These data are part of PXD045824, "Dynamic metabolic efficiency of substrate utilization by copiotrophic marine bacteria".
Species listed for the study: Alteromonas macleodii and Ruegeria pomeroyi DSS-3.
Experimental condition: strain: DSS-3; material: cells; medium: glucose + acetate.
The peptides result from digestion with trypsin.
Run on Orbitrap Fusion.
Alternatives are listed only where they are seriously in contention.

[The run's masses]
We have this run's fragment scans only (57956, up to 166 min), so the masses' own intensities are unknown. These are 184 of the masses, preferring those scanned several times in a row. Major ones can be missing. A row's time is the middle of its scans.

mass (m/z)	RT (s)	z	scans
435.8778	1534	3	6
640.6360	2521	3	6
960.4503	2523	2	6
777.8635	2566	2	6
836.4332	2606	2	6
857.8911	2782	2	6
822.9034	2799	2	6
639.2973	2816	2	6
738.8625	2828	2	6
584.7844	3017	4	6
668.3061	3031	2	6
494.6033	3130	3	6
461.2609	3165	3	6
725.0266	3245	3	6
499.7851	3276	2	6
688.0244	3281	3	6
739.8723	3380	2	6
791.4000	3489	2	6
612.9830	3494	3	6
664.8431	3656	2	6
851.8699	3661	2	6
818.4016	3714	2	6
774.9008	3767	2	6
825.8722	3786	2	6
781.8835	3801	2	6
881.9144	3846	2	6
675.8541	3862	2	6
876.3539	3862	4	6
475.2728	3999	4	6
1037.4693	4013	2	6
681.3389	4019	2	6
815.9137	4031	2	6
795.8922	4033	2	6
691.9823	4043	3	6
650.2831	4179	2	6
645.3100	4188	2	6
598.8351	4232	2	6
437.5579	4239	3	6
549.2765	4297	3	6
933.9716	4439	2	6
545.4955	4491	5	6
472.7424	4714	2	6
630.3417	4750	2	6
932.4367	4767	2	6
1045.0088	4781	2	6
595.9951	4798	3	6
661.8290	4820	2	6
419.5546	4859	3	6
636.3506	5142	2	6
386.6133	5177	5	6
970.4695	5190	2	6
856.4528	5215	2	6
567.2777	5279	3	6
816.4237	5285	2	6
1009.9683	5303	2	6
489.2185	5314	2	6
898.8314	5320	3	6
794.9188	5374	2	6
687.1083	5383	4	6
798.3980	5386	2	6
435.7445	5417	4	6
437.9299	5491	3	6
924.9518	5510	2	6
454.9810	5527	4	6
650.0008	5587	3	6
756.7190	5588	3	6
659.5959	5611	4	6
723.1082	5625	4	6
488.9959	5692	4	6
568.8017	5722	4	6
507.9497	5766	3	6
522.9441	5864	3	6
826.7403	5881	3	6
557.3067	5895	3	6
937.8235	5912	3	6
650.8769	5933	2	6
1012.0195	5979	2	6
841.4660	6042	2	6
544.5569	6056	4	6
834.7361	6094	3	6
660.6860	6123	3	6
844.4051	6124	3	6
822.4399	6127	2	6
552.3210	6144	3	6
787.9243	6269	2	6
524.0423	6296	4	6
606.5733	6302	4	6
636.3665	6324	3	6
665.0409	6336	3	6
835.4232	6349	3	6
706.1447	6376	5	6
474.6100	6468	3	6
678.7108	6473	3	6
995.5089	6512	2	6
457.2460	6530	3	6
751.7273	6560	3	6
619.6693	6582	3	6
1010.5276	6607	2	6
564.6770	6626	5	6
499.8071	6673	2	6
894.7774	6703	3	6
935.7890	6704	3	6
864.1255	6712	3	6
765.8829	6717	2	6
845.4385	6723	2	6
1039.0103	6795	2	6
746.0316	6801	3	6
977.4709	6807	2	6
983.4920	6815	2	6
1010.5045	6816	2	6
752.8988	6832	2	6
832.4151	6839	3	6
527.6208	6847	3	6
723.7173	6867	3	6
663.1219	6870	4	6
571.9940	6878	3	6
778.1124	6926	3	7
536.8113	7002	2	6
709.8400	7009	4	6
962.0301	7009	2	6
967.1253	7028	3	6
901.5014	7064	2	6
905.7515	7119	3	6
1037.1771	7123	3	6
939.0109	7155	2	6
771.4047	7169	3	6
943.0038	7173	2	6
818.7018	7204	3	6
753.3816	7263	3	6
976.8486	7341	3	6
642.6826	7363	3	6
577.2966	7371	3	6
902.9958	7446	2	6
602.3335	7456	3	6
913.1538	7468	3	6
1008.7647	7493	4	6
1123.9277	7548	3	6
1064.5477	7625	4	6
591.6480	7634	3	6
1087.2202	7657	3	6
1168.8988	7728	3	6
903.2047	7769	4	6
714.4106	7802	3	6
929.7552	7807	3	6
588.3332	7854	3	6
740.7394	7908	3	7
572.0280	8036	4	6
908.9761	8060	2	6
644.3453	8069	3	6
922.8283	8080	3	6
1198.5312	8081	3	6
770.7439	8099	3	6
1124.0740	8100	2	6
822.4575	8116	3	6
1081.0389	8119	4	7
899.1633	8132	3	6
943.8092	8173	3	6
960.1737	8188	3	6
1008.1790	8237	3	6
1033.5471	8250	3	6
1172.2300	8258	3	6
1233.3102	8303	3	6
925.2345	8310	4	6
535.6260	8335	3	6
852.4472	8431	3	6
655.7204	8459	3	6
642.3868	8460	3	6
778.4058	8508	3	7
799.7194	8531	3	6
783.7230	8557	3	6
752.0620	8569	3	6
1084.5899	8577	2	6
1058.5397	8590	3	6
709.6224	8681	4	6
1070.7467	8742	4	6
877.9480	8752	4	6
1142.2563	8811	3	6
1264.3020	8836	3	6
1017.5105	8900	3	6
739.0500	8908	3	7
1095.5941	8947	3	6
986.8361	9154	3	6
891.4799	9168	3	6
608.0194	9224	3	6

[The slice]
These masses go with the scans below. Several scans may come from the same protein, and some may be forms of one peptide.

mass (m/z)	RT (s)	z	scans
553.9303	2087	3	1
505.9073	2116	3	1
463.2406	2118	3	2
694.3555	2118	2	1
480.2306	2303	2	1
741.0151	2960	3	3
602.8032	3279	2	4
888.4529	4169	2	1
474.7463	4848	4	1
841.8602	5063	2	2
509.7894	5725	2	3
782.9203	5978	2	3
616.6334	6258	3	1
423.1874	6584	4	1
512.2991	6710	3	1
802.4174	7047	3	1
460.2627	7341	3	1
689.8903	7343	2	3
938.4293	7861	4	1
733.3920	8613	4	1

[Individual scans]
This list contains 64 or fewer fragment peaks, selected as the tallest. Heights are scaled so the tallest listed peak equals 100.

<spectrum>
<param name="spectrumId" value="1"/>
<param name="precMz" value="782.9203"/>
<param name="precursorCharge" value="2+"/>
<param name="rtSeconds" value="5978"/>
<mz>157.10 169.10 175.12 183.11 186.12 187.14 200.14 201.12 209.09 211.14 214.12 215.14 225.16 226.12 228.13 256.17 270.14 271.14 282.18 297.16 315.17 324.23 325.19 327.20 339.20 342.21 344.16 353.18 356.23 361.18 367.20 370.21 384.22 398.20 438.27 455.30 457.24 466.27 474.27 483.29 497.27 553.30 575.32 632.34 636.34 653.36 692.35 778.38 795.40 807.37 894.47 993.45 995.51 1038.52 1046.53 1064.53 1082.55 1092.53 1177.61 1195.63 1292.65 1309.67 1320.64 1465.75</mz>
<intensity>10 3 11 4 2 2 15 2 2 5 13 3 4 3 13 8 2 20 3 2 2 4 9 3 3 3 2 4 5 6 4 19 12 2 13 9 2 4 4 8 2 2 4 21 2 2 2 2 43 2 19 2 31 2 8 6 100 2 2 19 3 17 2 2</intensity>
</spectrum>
ID: VGVNISTVYGTLGER
Conf.: 99%
Alternative assignments: none
What each peak is: y10 at 1082.55 | y7 at 795.40 | y9 at 995.51 | y6 at 632.34 | int(GVN) at 271.14 | b4 at 370.21 | y8 at 894.47 | y11 at 1195.63 | y12 at 1309.67 | int(NI-CO) at 200.14 | int(VN) at 214.12 | int(NI) at 228.13 | int(GVNI) at 384.22 | y1 at 175.12 | b2 at 157.10 | a5 at 455.30 | b5 at 483.29 | b3 at 256.17 | y10-H2O at 1064.53 | y3 at 361.18 | b5-NH3 at 466.27 | b4-NH3 at 353.18 | y4 at 474.27 | y5 at 575.32 | int(IS-H2O) at 183.11 | int(VNI) at 327.20 | a4 at 342.21 | y12-NH3 at 1292.65 | int(TL) at 215.14 | y4-NH3 at 457.24 | y7++ at 398.20 | int(TL-CO) at 187.14 | y7-NH3 at 778.38 | y3-NH3 at 344.16 | int(NIS) at 315.17 | b7-H2O at 653.36 | b6-NH3 at 553.30 | int(IS) at 201.12 | int(VN-CO) at 186.12 | y11-H2O at 1177.61 | int(NIS-H2O) at 297.16 | y14 at 1465.75

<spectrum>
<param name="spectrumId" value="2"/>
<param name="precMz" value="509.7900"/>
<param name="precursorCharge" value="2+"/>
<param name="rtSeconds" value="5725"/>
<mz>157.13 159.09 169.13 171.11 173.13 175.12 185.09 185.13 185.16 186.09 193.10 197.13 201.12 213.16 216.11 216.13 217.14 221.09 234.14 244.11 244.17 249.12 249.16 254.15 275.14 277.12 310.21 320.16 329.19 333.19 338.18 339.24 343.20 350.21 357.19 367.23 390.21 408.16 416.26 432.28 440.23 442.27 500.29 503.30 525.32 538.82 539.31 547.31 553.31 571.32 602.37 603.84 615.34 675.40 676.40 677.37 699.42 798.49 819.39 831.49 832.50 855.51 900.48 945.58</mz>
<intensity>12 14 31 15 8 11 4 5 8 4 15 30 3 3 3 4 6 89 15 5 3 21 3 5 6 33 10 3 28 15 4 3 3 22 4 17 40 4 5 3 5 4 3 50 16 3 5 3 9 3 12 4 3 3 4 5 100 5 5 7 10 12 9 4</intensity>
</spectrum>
ID: YGVPVIGWK
Conf.: 99%
Alternative assignments: none
What each peak is: y6 at 699.42 | b2 at 221.09 | y4 at 503.30 | y3 at 390.21 | int(VP-CO) at 169.13 | int(VP) at 197.13 | y6++ at 350.21 | int(PVIG) at 367.23 | a2 at 193.10 | int(IG) at 171.11 | y2 at 333.19 | immonium W at 159.09 | y5 at 602.37 | y8 at 855.51 | int(PVI) at 310.21 | int(PVIGW) at 553.31 | int(VI-CO) at 185.16 | int(GVP) at 254.15 | y7 at 798.49 | int(GW) at 244.11 | int(IGW) at 357.19 | b3 at 320.16 | int(GW-CO) at 216.11 | int(VI) at 213.16

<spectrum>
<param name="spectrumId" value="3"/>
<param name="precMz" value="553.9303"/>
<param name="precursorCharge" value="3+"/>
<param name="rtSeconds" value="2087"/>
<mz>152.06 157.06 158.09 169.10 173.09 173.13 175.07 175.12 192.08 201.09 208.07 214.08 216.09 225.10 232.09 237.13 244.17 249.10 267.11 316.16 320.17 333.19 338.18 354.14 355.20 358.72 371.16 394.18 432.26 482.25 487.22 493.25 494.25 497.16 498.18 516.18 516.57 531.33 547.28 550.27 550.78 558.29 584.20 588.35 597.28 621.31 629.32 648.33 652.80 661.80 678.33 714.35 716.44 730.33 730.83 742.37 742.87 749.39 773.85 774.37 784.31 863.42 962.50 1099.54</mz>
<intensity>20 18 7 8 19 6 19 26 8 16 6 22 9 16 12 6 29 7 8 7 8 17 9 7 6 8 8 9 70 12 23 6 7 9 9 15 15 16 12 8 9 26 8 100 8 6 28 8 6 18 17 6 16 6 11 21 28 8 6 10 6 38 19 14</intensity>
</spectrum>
ID: LSHEDDSC[Carbamidomethyl]KGVVSAR
Conf.: 99%
Alternative assignments: none
What each peak is: y6 at 588.35 | y4 at 432.26 | y1 at 175.12 | y13+++ at 487.22 | y12++ at 661.80 | y3 at 333.19 | y5 at 531.33 | y7 at 716.44 | y9++ at 482.25 | b3 at 338.18 | b3-H2O at 320.17 | y7++ at 358.72 | y11++ at 597.28 | y1-NH3 at 158.09 | int(SHE) at 354.14 | y3-NH3 at 316.16 | a2 at 173.13 | b7 at 784.31 | y14++ at 773.85 | y12-H2O++ at 652.80 | y13++ at 730.33

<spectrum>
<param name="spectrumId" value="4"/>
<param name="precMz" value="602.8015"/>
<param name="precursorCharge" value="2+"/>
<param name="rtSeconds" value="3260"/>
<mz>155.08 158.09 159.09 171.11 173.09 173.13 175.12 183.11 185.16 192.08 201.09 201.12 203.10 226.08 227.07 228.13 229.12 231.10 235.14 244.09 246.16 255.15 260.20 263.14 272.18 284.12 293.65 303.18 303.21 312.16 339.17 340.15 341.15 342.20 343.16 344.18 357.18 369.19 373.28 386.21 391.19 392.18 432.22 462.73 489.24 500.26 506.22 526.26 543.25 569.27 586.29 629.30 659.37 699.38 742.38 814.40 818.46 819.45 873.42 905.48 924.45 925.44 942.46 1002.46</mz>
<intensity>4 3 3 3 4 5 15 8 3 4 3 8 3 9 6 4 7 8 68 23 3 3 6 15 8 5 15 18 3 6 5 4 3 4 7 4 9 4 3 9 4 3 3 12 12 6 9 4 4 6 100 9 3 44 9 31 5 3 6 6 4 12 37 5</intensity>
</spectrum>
ID: YVQDLPGEGAR
Conf.: 99%
Alternative assignments: none
What each peak is: y6 at 586.29 | a2 at 235.14 | y7 at 699.38 | y9 at 942.46 | y8 at 814.40 | int(QD) at 244.09 | y3 at 303.18 | b2 at 263.14 | y1 at 175.12 | y6++ at 293.65 | y9-NH3 at 925.44 | y5 at 489.24 | y9-H2O++ at 462.73 | int(QDL) at 357.18 | b4 at 506.22 | int(DL-CO) at 201.12 | int(VQD) at 343.16 | int(DL) at 229.12 | y6-NH3 at 569.27 | int(PGE) at 284.12 | int(PG) at 155.08 | b3 at 391.19 | y9-H2O at 924.45 | int(VQ) at 228.13 | y2 at 246.16 | y1-NH3 at 158.09 | y4 at 432.22 | int(PGEG) at 341.15

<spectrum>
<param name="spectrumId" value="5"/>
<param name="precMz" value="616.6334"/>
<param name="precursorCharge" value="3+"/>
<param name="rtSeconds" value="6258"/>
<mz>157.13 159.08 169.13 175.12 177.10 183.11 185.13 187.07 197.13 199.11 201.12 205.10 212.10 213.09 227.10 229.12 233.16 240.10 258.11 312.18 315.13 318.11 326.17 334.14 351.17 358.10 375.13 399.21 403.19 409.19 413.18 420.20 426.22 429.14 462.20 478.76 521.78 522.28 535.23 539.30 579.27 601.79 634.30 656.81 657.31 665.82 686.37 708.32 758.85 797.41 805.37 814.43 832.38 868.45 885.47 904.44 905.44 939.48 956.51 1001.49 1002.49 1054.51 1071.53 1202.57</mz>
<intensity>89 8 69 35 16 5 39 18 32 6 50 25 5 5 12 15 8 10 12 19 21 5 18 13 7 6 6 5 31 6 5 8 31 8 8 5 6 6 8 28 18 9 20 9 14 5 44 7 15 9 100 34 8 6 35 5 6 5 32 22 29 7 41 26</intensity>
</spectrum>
ID: ALFGEQMDAAQFLNHR
Conf.: 99%
Alternative assignments: none
What each peak is: a2 at 157.13 | y5 at 686.37 | y9 at 1071.53 | b2 at 185.13 | y1 at 175.12 | y7 at 885.47 | y6 at 814.43 | y8 at 956.51 | y3 at 426.22 | y4 at 539.30 | y10 at 1202.57 | int(FG) at 205.10 | int(GEQ) at 315.13 | y2 at 312.18 | int(GE) at 187.07 | int(FG-CO) at 177.10 | y13++ at 758.85 | y11-NH3++ at 657.31 | int(FGE) at 334.14 | int(EQ) at 258.11 | int(EQ-H2O) at 240.10 | y11-H2O++ at 656.81 | y10++ at 601.79 | y6-NH3 at 797.41 | y14++ at 832.38 | int(FGEQ) at 462.20 | int(GE-CO) at 159.08 | y9-NH3 at 1054.51 | int(QMD) at 375.13 | y4-NH3 at 522.28 | y3-NH3 at 409.19 | y7-NH3 at 868.45 | int(MDA) at 318.11 | y8++ at 478.76 | y6-NH3++ at 399.21 | y11++ at 665.82 | y8-NH3 at 939.48
Probably mixed in: DLPVPEWMSR, 2+, precursor 615.30. Ions: b2 at 229.12 | b3 at 326.17 | y4 at 579.27 | y5 at 708.32 | y6 at 805.37 | y7 at 904.44 | y8 at 1001.49

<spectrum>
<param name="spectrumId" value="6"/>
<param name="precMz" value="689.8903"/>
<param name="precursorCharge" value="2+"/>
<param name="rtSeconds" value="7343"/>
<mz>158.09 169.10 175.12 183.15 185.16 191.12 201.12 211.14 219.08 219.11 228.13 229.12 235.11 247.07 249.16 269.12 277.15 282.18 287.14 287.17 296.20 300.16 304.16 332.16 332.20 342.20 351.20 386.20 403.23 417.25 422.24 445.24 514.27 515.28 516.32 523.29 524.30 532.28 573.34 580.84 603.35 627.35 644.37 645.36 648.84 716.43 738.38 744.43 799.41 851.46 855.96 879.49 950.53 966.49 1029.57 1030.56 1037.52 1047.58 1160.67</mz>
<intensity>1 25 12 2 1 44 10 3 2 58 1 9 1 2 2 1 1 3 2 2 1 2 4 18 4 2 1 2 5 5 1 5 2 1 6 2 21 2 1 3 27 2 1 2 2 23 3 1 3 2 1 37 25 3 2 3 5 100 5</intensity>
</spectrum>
ID: AFLPAYLSLVER
Conf.: 99%
Alternative assignments: none
What each peak is: y9 at 1047.58 | b2 at 219.11 | a2 at 191.12 | y7 at 879.49 | y5 at 603.35 | int(PA) at 169.10 | y8 at 950.53 | y6 at 716.43 | y9++ at 524.30 | int(PAY) at 332.16 | y1 at 175.12 | int(LS) at 201.12 | int(VE) at 229.12 | y4 at 516.32 | int(LPAY) at 445.24 | y10 at 1160.67 | y3 at 403.23 | b3 at 332.20 | y2 at 304.16 | y9-NH3 at 1030.56 | int(LPA) at 282.18 | int(LP) at 211.14 | y10++ at 580.84 | int(PAYLS) at 532.28 | y3-NH3 at 386.20 | int(LVE) at 342.20 | y2-NH3 at 287.14 | int(LP-CO) at 183.15 | int(YL-CO) at 249.16 | y11-H2O++ at 645.36 | y9-H2O at 1029.57 | int(YL) at 277.15 | y1-NH3 at 158.09 | int(AY) at 235.11

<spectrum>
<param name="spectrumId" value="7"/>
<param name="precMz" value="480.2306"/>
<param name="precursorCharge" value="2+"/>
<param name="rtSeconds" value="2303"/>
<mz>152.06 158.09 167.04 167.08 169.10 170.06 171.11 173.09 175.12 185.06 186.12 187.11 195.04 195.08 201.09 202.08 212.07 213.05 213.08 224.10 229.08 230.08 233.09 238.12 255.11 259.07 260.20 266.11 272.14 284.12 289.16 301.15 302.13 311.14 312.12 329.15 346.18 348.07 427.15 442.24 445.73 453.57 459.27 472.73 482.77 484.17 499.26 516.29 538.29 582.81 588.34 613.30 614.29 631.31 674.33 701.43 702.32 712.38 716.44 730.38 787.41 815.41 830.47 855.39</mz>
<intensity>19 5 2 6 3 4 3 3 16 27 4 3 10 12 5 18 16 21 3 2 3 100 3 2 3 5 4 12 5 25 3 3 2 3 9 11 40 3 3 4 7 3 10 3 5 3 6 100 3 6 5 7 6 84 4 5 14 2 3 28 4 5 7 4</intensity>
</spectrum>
ID: DNVDGIGNR
Conf.: 99%
Alternative assignments: none
What each peak is: b2 at 230.08 | y5 at 516.29 | y6 at 631.31 | y3 at 346.18 | y7 at 730.38 | b2-NH3 at 213.05 | a2 at 202.08 | b2-H2O at 212.07 | y1 at 175.12 | y3-NH3 at 329.15 | y4 at 459.27 | b3-NH3 at 312.12 | y6-H2O at 613.30 | y5-NH3 at 499.26 | y6-NH3 at 614.29 | y1-NH3 at 158.09 | y2-NH3 at 272.14 | y4-NH3 at 442.24 | b4-NH3 at 427.15 | b5-NH3 at 484.17 | y2 at 289.16 | a3 at 301.15 | int(GI) at 171.11 | y7-H2O at 712.38

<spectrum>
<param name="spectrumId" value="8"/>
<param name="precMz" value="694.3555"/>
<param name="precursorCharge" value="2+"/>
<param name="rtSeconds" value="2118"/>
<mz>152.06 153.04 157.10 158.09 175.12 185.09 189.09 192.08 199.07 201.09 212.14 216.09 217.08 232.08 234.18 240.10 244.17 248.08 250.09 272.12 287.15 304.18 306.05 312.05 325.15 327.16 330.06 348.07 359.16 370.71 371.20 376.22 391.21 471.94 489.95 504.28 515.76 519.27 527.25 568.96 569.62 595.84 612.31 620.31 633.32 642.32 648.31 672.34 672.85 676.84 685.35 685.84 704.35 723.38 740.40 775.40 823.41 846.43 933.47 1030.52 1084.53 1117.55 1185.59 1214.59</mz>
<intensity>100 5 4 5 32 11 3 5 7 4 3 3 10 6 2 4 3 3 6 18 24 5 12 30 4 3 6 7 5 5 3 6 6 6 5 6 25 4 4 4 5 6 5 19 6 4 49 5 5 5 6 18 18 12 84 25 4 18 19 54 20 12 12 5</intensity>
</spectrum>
ID: FRSQEPPQTAAR
Conf.: 90%
Alternative assignments: none
What each peak is: y7 at 740.40 | b5 at 648.31 | y1 at 175.12 | b2-NH3 at 287.15 | y10 at 1084.53 | a5 at 620.31 | p-NH3++ at 685.84 | y7-NH3 at 723.38 | p-H2O++ at 685.35 | b3 at 391.21 | b2 at 304.18 | y11-NH3++ at 612.31 | y1-NH3 at 158.09 | y7++ at 370.71 | b4 at 519.27 | int(PQT) at 327.16

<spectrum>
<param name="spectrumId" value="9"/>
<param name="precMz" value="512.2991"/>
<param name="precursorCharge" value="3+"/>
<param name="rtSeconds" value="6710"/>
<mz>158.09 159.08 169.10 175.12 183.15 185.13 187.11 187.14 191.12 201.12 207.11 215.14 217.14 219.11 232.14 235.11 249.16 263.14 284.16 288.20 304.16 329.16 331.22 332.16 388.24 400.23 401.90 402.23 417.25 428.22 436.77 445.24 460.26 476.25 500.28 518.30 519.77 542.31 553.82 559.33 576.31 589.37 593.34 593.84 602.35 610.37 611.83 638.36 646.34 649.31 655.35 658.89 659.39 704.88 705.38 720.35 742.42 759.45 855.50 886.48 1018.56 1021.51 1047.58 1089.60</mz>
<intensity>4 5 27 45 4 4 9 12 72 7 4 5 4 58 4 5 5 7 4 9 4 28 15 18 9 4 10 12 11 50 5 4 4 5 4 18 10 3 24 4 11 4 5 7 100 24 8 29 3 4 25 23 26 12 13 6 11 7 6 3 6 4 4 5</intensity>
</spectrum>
Against scan 6, this peptide measures about 156.11 Da heavier. The peaks in common include that scan's b2 and y1. Shifted by that mass, divided by the ion's charge: scan 6's y5 to 759.45 (y6 here), y9++ to 602.35 (y10++ here), y10++ to 658.89 (y11++ here).
ID: AFLPAYLSLVERR
Conf.: 90%
Alternative assignments: none
What each peak is: y10++ at 602.35 | a2 at 191.12 | b2 at 219.11 | y1 at 175.12 | int(PA) at 169.10 | y11++ isotope at 659.39 | y9++ at 553.82 | y11++ at 658.89 | y8++ at 518.30 | int(PAY) at 332.16 | y2 at 331.22 | y10+++ isotope at 402.23 | y6-NH3 at 742.42 | y10+++ at 401.90 | int(LS) at 201.12 | y6 at 759.45 | y10-NH3++ at 593.84 | y7-NH3 at 855.50 | y8-NH3 at 1018.56 | y10-H2O++ at 593.34 | y7++ at 436.77 | y9-NH3 at 1089.60 | int(AY) at 235.11 | int(LPAY) at 445.24 | int(AY-CO) at 207.11 | y1-NH3 at 158.09 | y4 at 559.33 | b5 at 500.28 | y4-NH3 at 542.31
Probably mixed in: RGDVPIVSALSTLAYDGRR, 4+, precursor 512.28. Ions: b3 at 329.16 | y3 at 388.24 | b4 at 428.22 | b6 at 638.36

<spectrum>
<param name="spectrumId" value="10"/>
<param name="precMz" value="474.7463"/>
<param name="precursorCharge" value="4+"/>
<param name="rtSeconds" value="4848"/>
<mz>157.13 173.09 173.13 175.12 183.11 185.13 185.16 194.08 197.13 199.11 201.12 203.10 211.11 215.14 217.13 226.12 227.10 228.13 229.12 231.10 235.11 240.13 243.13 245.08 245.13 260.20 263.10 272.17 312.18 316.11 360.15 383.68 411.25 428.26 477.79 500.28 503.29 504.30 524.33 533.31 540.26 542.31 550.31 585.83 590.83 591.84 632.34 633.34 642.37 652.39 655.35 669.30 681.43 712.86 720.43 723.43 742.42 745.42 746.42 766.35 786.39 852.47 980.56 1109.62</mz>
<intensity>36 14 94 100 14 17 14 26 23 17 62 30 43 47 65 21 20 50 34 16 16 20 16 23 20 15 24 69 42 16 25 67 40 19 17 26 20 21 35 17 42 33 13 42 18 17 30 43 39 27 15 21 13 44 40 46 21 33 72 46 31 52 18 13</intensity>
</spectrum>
ID: VQPFDEAEKEAQLVHR
Conf.: 99%
Alternative assignments: none
What each peak is: y1 at 175.12 | y7 at 852.47 | b2 at 228.13 | y6 at 723.43 | y12++ at 712.86 | b2-NH3 at 211.11 | y2 at 312.18 | y3 at 411.25 | y4 at 524.33 | y13++ at 786.39 | y5 at 652.39 | int(PFD) at 360.15 | y8 at 980.56 | y10++ at 590.83 | int(DEA) at 316.11 | y11++ at 655.35 | y9 at 1109.62

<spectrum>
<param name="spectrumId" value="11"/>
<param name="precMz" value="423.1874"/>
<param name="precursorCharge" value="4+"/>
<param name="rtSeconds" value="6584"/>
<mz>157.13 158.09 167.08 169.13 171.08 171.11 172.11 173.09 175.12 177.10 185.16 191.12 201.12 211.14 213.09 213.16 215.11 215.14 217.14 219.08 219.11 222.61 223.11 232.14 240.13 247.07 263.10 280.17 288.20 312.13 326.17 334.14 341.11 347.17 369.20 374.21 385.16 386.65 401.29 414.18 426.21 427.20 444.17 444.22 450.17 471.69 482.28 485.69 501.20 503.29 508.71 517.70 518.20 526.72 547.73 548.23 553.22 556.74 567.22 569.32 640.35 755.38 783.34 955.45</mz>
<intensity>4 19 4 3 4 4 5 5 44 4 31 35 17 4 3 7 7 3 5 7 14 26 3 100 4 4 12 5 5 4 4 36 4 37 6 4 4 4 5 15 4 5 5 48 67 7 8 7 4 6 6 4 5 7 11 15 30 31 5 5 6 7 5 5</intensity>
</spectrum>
ID: RSAEDDHTAGC[Carbamidomethyl]SDLR
Conf.: 85%
Alternative assignments: none
What each peak is: b4 at 444.22 | y1 at 175.12 | b4++ at 222.61 | b3++ at 158.09 | y2 at 288.20 | b4-H2O at 426.21

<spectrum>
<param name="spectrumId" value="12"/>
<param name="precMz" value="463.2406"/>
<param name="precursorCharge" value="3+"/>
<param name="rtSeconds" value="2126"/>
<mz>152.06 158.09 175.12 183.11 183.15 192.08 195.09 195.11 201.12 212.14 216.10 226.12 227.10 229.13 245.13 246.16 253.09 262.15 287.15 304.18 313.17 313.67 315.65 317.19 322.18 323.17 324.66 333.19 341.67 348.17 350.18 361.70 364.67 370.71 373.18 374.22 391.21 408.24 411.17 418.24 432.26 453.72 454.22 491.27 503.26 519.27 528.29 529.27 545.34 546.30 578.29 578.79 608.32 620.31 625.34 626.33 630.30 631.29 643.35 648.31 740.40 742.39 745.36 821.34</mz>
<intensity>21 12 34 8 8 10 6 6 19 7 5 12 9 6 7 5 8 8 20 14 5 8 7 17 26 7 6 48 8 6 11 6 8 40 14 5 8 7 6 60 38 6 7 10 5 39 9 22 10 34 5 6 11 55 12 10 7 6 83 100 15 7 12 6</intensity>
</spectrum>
Same neutral mass as scan 8, in a different charge state and at about the same time. Recurring here: that scan's b2, b3, b4, b5, y1, y7 and y7++.
ID: FRSQEPPQTAAR
Conf.: 99%
Alternative assignments: none
What each peak is: b5 at 648.31 | y6 at 643.35 | y4 at 418.24 | a5 at 620.31 | y7++ at 370.71 | b4 at 519.27 | y1 at 175.12 | y5 at 546.30 | y6++ at 322.18 | y5-NH3 at 529.27 | b2-NH3 at 287.15 | y3 at 317.19 | y7 at 740.40 | b2 at 304.18 | b6++ at 373.18 | int(PQ) at 226.12 | b6 at 745.36 | y6-H2O at 625.34 | y1-NH3 at 158.09 | a4 at 491.27 | y6-NH3 at 626.33 | y5-H2O at 528.29 | int(EP) at 227.10 | b6-NH3++ at 364.67 | b3 at 391.21 | y6-NH3++ at 313.67 | b5-H2O at 630.30 | b5-H2O++ at 315.65 | int(PPQ) at 323.17 | y7-H2O++ at 361.70 | b5++ at 324.66 | y2-NH3 at 229.13 | int(PP) at 195.11 | int(SQ) at 216.10 | y6-H2O++ at 313.17 | y2 at 246.16

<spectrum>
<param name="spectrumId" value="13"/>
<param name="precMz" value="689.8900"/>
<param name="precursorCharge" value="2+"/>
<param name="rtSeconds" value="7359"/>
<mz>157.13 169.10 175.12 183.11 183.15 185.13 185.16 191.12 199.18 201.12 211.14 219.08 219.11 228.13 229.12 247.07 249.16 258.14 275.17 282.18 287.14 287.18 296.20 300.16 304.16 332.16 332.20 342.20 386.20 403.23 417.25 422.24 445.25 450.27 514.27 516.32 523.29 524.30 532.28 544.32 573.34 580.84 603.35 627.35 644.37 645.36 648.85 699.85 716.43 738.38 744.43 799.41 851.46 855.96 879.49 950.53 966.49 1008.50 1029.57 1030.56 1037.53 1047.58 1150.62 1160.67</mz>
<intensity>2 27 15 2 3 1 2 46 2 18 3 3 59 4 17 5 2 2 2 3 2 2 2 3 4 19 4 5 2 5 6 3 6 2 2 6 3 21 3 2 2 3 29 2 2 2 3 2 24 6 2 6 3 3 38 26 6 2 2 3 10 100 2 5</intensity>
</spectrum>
The same precursor as scan 6 and at about the same time. The peaks in common include scan 6's y5, y6, y7, y8, y9, y9++, y10 and y10++.
ID: AFLPAYLSLVER
Conf.: 99%
Alternative assignments: none
What each peak is: y9 at 1047.58 | b2 at 219.11 | a2 at 191.12 | y7 at 879.49 | y5 at 603.35 | int(PA) at 169.10 | y8 at 950.53 | y6 at 716.43 | y9++ at 524.30 | int(PAY) at 332.16 | int(LS) at 201.12 | int(VE) at 229.12 | y1 at 175.12 | int(LPAY) at 445.25 | y4 at 516.32 | y3 at 403.23 | y10 at 1160.67 | int(LVE) at 342.20 | b3 at 332.20 | y2 at 304.16 | int(PAYLS) at 532.28 | y9-NH3 at 1030.56 | int(LPA) at 282.18 | int(LP) at 211.14 | int(LP-CO) at 183.15 | y10++ at 580.84 | y11-H2O++ at 645.36 | y3-NH3 at 386.20 | y2-NH3 at 287.14 | int(LS-H2O) at 183.11 | y9-H2O at 1029.57

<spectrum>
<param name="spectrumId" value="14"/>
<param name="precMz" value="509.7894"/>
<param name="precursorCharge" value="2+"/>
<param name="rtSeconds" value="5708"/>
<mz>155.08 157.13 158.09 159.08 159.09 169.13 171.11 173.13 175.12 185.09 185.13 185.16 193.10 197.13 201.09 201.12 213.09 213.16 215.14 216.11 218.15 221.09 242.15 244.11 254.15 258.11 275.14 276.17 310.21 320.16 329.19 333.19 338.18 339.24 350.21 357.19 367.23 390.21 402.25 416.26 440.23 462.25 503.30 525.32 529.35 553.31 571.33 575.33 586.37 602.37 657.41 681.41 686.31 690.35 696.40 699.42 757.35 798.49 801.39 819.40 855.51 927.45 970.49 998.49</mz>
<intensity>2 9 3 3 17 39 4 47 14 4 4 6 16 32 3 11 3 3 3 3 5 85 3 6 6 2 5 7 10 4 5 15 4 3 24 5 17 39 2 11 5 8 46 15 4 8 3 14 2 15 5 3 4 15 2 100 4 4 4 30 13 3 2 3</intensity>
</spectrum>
Same precursor as scan 2 and at about the same time. Shared peaks include scan 2's y2, y3, y4, y5, y6, y6++, y7 and y8.
ID: YGVPVIGWK
Conf.: 99%
Alternative assignments: none
What each peak is: y6 at 699.42 | b2 at 221.09 | y4 at 503.30 | y3 at 390.21 | int(VP-CO) at 169.13 | int(VP) at 197.13 | y6++ at 350.21 | int(PVIG) at 367.23 | immonium W at 159.09 | a2 at 193.10 | y5 at 602.37 | y2 at 333.19 | y8 at 855.51 | int(PVI) at 310.21 | int(PVIGW) at 553.31 | int(GVP) at 254.15 | int(VI-CO) at 185.16 | int(GW) at 244.11 | int(IGW) at 357.19 | int(IG) at 171.11 | b3 at 320.16 | y7 at 798.49 | int(VI) at 213.16 | int(GW-CO) at 216.11
Probably mixed in: SLEDLWTR, 2+, precursor 510.26. Ions: y1 at 175.12 | b2 at 201.12 | y2 at 276.17 | y3 at 462.25 | y4 at 575.33 | y5 at 690.35 | y6 at 819.40

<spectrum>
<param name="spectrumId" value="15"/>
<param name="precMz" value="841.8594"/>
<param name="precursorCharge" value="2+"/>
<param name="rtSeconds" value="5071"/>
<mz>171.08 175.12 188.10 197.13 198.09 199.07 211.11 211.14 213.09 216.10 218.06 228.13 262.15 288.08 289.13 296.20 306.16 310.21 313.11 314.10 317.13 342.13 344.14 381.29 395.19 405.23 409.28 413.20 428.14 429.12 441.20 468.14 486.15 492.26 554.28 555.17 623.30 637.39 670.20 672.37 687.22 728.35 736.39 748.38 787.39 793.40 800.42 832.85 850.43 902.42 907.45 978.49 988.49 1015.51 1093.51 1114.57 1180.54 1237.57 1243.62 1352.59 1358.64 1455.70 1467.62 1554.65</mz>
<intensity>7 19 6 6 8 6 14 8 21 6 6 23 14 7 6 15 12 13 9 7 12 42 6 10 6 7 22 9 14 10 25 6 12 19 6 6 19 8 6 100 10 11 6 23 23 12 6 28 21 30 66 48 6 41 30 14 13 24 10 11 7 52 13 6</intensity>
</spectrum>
ID: QSDDGSDAGGGLMSVMR
Conf.: 99%
Alternative assignments: none
What each peak is: y9 at 907.45 | y10 at 978.49 | y11 at 1093.51 | p-H2O++ at 832.85 | y13 at 1237.57 | int(GGL) at 228.13 | y8 at 850.43 | y1 at 175.12 | y4 at 492.26 | y5 at 623.30 | b4-H2O at 428.14 | y15 at 1467.62 | y12 at 1180.54 | y2 at 306.16 | b5-NH3 at 486.15 | y7 at 793.40 | y14 at 1352.59 | b4-NH3 at 429.12 | b7-H2O at 687.22 | b3-H2O at 313.11 | b2-H2O at 198.09 | int(DDG) at 288.08 | y3 at 405.23 | b3-NH3 at 314.10 | y2-NH3 at 289.13 | b2 at 216.10 | y16 at 1554.65 | b2-NH3 at 199.07 | a2 at 188.10 | y6 at 736.39

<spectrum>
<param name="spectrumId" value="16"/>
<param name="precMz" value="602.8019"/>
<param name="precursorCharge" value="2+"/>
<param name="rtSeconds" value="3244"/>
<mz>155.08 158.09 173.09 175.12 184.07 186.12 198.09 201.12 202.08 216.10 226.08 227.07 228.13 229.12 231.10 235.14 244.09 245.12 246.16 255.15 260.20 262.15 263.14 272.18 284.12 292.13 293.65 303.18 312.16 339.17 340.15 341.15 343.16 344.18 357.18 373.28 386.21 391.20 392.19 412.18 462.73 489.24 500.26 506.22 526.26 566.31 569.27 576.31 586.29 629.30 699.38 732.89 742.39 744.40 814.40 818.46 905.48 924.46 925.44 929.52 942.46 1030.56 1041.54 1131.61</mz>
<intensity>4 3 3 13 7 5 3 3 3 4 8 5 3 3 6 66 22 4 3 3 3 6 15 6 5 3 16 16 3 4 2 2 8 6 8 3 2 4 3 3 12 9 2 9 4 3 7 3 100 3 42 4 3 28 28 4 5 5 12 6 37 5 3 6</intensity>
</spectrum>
The same precursor as scan 4 and at about the same time. Shared peaks include scan 4's y2, y3, y5, y6, y6++, y7, y8 and y9.
ID: YVQDLPGEGAR
Conf.: 99%
Alternative assignments: none
What each peak is: y6 at 586.29 | a2 at 235.14 | y7 at 699.38 | y9 at 942.46 | y8 at 814.40 | int(QD) at 244.09 | y3 at 303.18 | y6++ at 293.65 | b2 at 263.14 | y1 at 175.12 | y9-H2O++ at 462.73 | y9-NH3 at 925.44 | y5 at 489.24 | b4 at 506.22 | int(VQD) at 343.16 | int(QDL) at 357.18 | y6-NH3 at 569.27 | int(PGE) at 284.12 | y9-H2O at 924.46 | b3 at 391.20 | y5++ at 245.12 | int(QD-CO) at 216.10 | int(PG) at 155.08 | int(VQ) at 228.13 | y10 at 1041.54 | y1-NH3 at 158.09 | y2 at 246.16 | int(PGEGA) at 412.18 | int(PGEG) at 341.15
Probably mixed in: GSGAAGYLTTGKPATVSNR, 3+, precursor 603.31. Ions: b3 at 202.08 | y5 at 576.31 | y7 at 744.40 | y9 at 929.52 | y10 at 1030.56 | y11 at 1131.61

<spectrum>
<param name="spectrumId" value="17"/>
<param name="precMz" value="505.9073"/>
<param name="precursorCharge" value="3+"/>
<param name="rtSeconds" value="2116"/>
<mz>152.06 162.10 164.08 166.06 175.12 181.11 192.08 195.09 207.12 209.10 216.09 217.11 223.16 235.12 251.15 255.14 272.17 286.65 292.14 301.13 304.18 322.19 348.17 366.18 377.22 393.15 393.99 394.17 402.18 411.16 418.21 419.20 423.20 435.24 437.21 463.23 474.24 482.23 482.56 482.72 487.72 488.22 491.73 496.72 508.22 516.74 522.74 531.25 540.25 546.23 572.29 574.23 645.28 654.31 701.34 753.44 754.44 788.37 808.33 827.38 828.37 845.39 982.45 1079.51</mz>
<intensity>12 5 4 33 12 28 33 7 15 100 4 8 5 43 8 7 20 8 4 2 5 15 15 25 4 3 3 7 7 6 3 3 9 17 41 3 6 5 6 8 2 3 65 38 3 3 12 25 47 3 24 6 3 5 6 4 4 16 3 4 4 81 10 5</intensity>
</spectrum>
ID: AHLDPHGSEHYPR
Conf.: 99%
Alternative assignments: none
What each peak is: b2 at 209.10 | y7 at 845.39 | y8++ at 491.73 | y9++ at 540.25 | int(PH) at 235.12 | b4 at 437.21 | a2 at 181.11 | int(HLD) at 366.18 | y9-H2O++ at 531.25 | y4 at 572.29 | y2 at 272.17 | y3 at 435.24 | y6 at 788.37 | int(PH-CO) at 207.12 | b3 at 322.19 | y1 at 175.12 | y8 at 982.45 | y7++ at 423.20 | y4++ at 286.65 | int(HL) at 251.15 | y8-H2O++ at 482.72 | int(HG) at 195.09 | y2-NH3 at 255.14 | y5 at 701.34 | y12+++ isotope at 482.56 | int(HGSE) at 411.16 | y12+++ at 482.23 | b3-H2O at 304.18 | int(HL-CO) at 223.16 | y9 at 1079.51 | y11++ at 654.31 | int(PHG) at 292.14 | y7-H2O at 827.38 | int(PHGSEH) at 645.28 | b4-H2O at 419.20 | y3-NH3 at 418.21 | int(PHGSE) at 508.22 | int(HLDP) at 463.23 | int(HY) at 301.13

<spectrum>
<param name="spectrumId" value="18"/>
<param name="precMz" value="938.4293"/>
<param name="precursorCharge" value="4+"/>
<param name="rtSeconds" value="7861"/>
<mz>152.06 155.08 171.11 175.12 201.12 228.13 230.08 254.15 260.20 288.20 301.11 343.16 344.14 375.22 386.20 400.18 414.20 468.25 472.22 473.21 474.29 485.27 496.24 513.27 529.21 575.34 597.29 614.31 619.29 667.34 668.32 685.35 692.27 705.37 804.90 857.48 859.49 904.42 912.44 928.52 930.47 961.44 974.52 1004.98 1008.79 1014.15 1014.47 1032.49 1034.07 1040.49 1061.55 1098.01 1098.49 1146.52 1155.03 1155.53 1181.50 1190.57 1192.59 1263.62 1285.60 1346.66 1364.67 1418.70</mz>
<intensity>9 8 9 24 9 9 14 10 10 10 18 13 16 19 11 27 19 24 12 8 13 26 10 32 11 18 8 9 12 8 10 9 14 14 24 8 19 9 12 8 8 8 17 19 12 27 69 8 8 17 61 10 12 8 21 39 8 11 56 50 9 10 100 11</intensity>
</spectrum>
ID: not identified
Some peaks fit a peptide that may have been co-isolated: VADNITAMSDGNLTVDLK, 2+, precursor 938.97. Ions: b2 at 171.11 | y2 at 260.20 | y3 at 375.22 | b4 at 400.18 | y4 at 474.29 | b5 at 513.27 | y5 at 575.34 | b6 at 614.31 | y8 at 859.49 | y9 at 974.52 | y10 at 1061.55 | y11 at 1192.59 | y12 at 1263.62 | y13 at 1364.67

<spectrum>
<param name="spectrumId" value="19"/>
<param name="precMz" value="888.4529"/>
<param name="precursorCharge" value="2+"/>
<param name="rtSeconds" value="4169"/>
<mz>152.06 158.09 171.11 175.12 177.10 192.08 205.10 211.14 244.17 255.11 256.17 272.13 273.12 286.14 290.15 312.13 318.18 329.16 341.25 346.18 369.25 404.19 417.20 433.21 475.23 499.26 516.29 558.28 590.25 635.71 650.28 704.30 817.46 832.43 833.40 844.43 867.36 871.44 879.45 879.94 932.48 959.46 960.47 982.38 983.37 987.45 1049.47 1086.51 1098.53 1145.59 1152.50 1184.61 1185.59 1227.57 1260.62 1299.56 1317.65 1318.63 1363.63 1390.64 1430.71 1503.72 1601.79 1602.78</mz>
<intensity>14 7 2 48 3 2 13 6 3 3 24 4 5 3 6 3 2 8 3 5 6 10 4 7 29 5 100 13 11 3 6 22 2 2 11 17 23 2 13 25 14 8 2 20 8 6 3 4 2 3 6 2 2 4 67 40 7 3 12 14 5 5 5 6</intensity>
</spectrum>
Against scan 7, the neutral mass is about 816.44 Da heavier. Shared peaks include that scan's y1, y3 and y5.
ID: AALIYERDNVDGIGNR
Conf.: 99%
Alternative assignments: none
What each peak is: y5 at 516.29 | b11 at 1260.62 | y1 at 175.12 | p-NH3++ at 879.94 | b3 at 256.17 | y8 at 844.43 | b8 at 932.48 | y12-NH3 at 1390.64 | y10++ at 558.28 | p-H2O++ at 879.45 | y3-NH3 at 329.16 | y9 at 959.46 | b12 at 1317.65 | y1-NH3 at 158.09 | b4 at 369.25 | b15 at 1601.79 | y5-NH3 at 499.26 | b13 at 1430.71 | y3 at 346.18 | y13-NH3 at 1503.72 | y11-NH3 at 1227.57 | y2-NH3 at 272.13 | a4 at 341.25 | b10 at 1145.59 | int(DGI) at 286.14 | b7 at 817.46 | y10-NH3 at 1098.53 | int(GI) at 171.11

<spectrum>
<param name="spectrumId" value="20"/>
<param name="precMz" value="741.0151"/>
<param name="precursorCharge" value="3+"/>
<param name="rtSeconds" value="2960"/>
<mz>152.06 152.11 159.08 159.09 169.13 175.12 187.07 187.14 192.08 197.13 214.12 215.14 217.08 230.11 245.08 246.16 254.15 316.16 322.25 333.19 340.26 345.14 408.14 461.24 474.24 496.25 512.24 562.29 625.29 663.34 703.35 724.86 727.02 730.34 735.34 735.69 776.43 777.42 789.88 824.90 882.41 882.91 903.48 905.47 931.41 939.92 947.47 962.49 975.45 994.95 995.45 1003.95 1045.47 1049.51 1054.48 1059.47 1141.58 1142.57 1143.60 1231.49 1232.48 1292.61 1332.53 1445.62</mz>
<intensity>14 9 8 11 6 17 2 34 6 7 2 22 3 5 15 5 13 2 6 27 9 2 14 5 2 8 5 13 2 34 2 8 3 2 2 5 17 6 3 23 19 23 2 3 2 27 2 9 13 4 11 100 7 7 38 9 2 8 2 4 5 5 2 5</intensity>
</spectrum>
ID: LTGADDAERGGESGEITTQSAR
Conf.: 99%
Alternative assignments: none
What each peak is: y20++ at 1003.95 | y21++ at 1054.48 | a2 at 187.14 | y6 at 663.34 | y3 at 333.19 | y18++ at 939.92 | y16++ at 824.90 | y17++ isotope at 882.91 | b2 at 215.14 | y17++ at 882.41 | y7 at 776.43 | y1 at 175.12 | b3-H2O at 254.15 | y19++ at 975.45 | y5 at 562.29 | y20-NH3++ at 995.45 | y9 at 962.49 | int(TG) at 159.08 | y14++ at 724.86 | y10 at 1049.51 | y21-H2O++ at 1045.47 | b2-H2O at 197.13 | y4 at 461.24 | int(TQ) at 230.11 | y13 at 1292.61 | b15 at 1445.62 | y2 at 246.16 | y20-H2O++ at 994.95 | y8 at 905.47 | int(ES) at 217.08 | y18-NH3++ at 931.41 | p-NH3+++ at 735.34 | int(TGAD) at 345.14 | int(AD) at 187.07 | y3-NH3 at 316.16

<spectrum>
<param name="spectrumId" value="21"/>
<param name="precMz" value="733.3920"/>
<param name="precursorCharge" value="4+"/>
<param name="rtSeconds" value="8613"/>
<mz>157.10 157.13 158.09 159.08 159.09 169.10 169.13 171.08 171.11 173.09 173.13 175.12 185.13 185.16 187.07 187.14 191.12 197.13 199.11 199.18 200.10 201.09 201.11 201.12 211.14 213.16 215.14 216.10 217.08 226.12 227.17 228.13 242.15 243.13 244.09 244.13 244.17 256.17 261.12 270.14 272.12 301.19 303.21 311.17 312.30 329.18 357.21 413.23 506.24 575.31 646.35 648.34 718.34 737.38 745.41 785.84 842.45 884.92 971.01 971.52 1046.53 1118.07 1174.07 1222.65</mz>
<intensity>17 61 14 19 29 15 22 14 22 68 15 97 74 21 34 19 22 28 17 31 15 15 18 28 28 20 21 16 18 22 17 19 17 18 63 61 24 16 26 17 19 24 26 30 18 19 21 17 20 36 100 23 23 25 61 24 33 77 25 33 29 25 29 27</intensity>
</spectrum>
ID: no peptide assigned

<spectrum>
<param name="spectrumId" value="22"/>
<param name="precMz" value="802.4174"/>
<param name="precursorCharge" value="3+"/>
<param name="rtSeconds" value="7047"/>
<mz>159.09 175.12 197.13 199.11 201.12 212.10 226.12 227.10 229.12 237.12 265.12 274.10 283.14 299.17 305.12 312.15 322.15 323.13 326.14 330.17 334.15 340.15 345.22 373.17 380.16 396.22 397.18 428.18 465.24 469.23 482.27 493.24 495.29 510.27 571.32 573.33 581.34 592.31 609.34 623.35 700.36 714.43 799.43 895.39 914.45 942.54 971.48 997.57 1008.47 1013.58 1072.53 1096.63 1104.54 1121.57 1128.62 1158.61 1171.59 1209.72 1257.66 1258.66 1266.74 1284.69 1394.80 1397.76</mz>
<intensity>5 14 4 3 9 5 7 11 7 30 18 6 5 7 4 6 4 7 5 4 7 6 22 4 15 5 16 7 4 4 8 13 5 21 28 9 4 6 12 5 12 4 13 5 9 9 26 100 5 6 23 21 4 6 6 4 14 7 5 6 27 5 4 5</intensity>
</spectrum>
ID: TYYAPNNAILIVTGDVEPEAVR
Conf.: 99%
Alternative assignments: none
What each peak is: a2 at 237.12 | y5 at 571.32 | y9 at 971.48 | y10 at 1072.53 | y3 at 345.22 | int(PNNAI) at 510.27 | b2 at 265.12 | int(APNN) at 397.18 | y11 at 1171.59 | y1 at 175.12 | y7 at 799.43 | y6 at 700.36 | y8 at 914.45 | b3 at 428.18 | int(NAI) at 299.17 | int(TGD) at 274.10 | b10 at 1121.57 | b8 at 895.39 | b9 at 1008.47 | y12 at 1284.69 | int(APN) at 283.14 | int(PNN) at 326.14 | int(PNNAIL) at 623.35 | y13 at 1397.76 | b10-NH3 at 1104.54 | int(VTGD) at 373.17

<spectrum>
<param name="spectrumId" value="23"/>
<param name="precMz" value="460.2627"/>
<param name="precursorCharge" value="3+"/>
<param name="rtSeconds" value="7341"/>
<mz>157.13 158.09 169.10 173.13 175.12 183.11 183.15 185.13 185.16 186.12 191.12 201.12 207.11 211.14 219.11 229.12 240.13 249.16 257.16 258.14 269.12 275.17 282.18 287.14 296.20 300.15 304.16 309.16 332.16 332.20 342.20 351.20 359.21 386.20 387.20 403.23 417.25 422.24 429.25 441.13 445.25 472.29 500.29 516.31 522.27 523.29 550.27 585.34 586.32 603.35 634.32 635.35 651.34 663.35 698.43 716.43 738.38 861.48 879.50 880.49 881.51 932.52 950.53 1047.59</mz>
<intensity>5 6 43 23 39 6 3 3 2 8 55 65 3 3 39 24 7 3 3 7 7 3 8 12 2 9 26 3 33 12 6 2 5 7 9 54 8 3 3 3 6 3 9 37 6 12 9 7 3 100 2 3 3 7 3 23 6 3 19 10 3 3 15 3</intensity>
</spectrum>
The same neutral mass as scan 6, at another charge and at about the same time. Recurring here: that scan's y2, y3, y4, y5, y6, y7, y8 and y9.
ID: AFLPAYLSLVER
Conf.: 99%
Alternative assignments: none
What each peak is: y5 at 603.35 | int(LS) at 201.12 | a2 at 191.12 | y3 at 403.23 | int(PA) at 169.10 | b2 at 219.11 | y1 at 175.12 | y4 at 516.31 | int(PAY) at 332.16 | y2 at 304.16 | int(VE) at 229.12 | y6 at 716.43 | int(LS-CO) at 173.13 | y7 at 879.50 | y8 at 950.53 | y2-NH3 at 287.14 | b3 at 332.20 | b5 at 500.29 | int(LPA) at 282.18 | y5-H2O at 585.34 | b6 at 663.35 | y3-NH3 at 386.20 | int(LPAY) at 445.25 | int(LVE) at 342.20 | y1-NH3 at 158.09 | int(LS-H2O) at 183.11 | b4 at 429.25 | y9 at 1047.59 | int(LP) at 211.14 | a6 at 635.35 | y8-H2O at 932.52 | a5 at 472.29 | y7-H2O at 861.48 | y5-NH3 at 586.32 | y6-H2O at 698.43 | int(LP-CO) at 183.15

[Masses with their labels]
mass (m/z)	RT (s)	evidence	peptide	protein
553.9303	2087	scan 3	LSHEDDSC[Carbamidomethyl]KGVVSAR	Lipoprotein (Q5LTT1)
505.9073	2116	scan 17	AHLDPHGSEHYPR	hemF
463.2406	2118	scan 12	FRSQEPPQTAAR	Peptidase, M16 family (Q5LN41)
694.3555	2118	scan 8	FRSQEPPQTAAR	Peptidase, M16 family (Q5LN41)
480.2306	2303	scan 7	DNVDGIGNR	Peptidase, M16 family (Q5LN41)
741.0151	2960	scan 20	LTGADDAERGGESGEITTQSAR	Lipoprotein (Q5LTT1)
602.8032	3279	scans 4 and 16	YVQDLPGEGAR	Lipoprotein (Q5LTT1)
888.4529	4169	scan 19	AALIYERDNVDGIGNR	Peptidase, M16 family (Q5LN41)
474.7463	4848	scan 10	VQPFDEAEKEAQLVHR	hemF
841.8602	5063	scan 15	QSDDGSDAGGGLMSVMR	hemF
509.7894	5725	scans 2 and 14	YGVPVIGWK	Peptidase, M16 family (Q5LN41)
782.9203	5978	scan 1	VGVNISTVYGTLGER	hemF
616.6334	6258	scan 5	ALFGEQMDAAQFLNHR	Peptidase, M16 family (Q5LN41)
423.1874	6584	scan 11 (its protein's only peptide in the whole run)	RSAEDDHTAGC[Carbamidomethyl]SDLR	Uncharacterized protein (A0A9Q3WS91) (rests on one peptide)
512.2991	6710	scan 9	AFLPAYLSLVERR	hemF
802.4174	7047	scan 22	TYYAPNNAILIVTGDVEPEAVR	Peptidase, M16 family (Q5LN41)
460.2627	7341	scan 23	AFLPAYLSLVER	hemF
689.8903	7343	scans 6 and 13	AFLPAYLSLVER	hemF
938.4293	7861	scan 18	no label	-
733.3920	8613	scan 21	no label	-

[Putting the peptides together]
- Scans 1, 6, 9, 10, 13, 15, 17 and 23: 6 peptides of coproporphyrinogen oxidase (hemF, Q5LMB0). These scans cover residues 52-68, 76-90, 169-181, 227-239 and 241-256 of its 294 residues.
- Scans 2, 5, 7, 8, 12, 14, 19 and 22: 6 peptides of Peptidase, M16 family (SPO3371, Q5LN41). These scans cover residues 164-188, 205-226, 246-257 and 379-394 of its 449 residues.
- Scans 3, 4, 16 and 20: 3 peptides of Lipoprotein (SPO1331, Q5LTT1). These scans cover residues 308-318 and 326-362 of its 428 residues.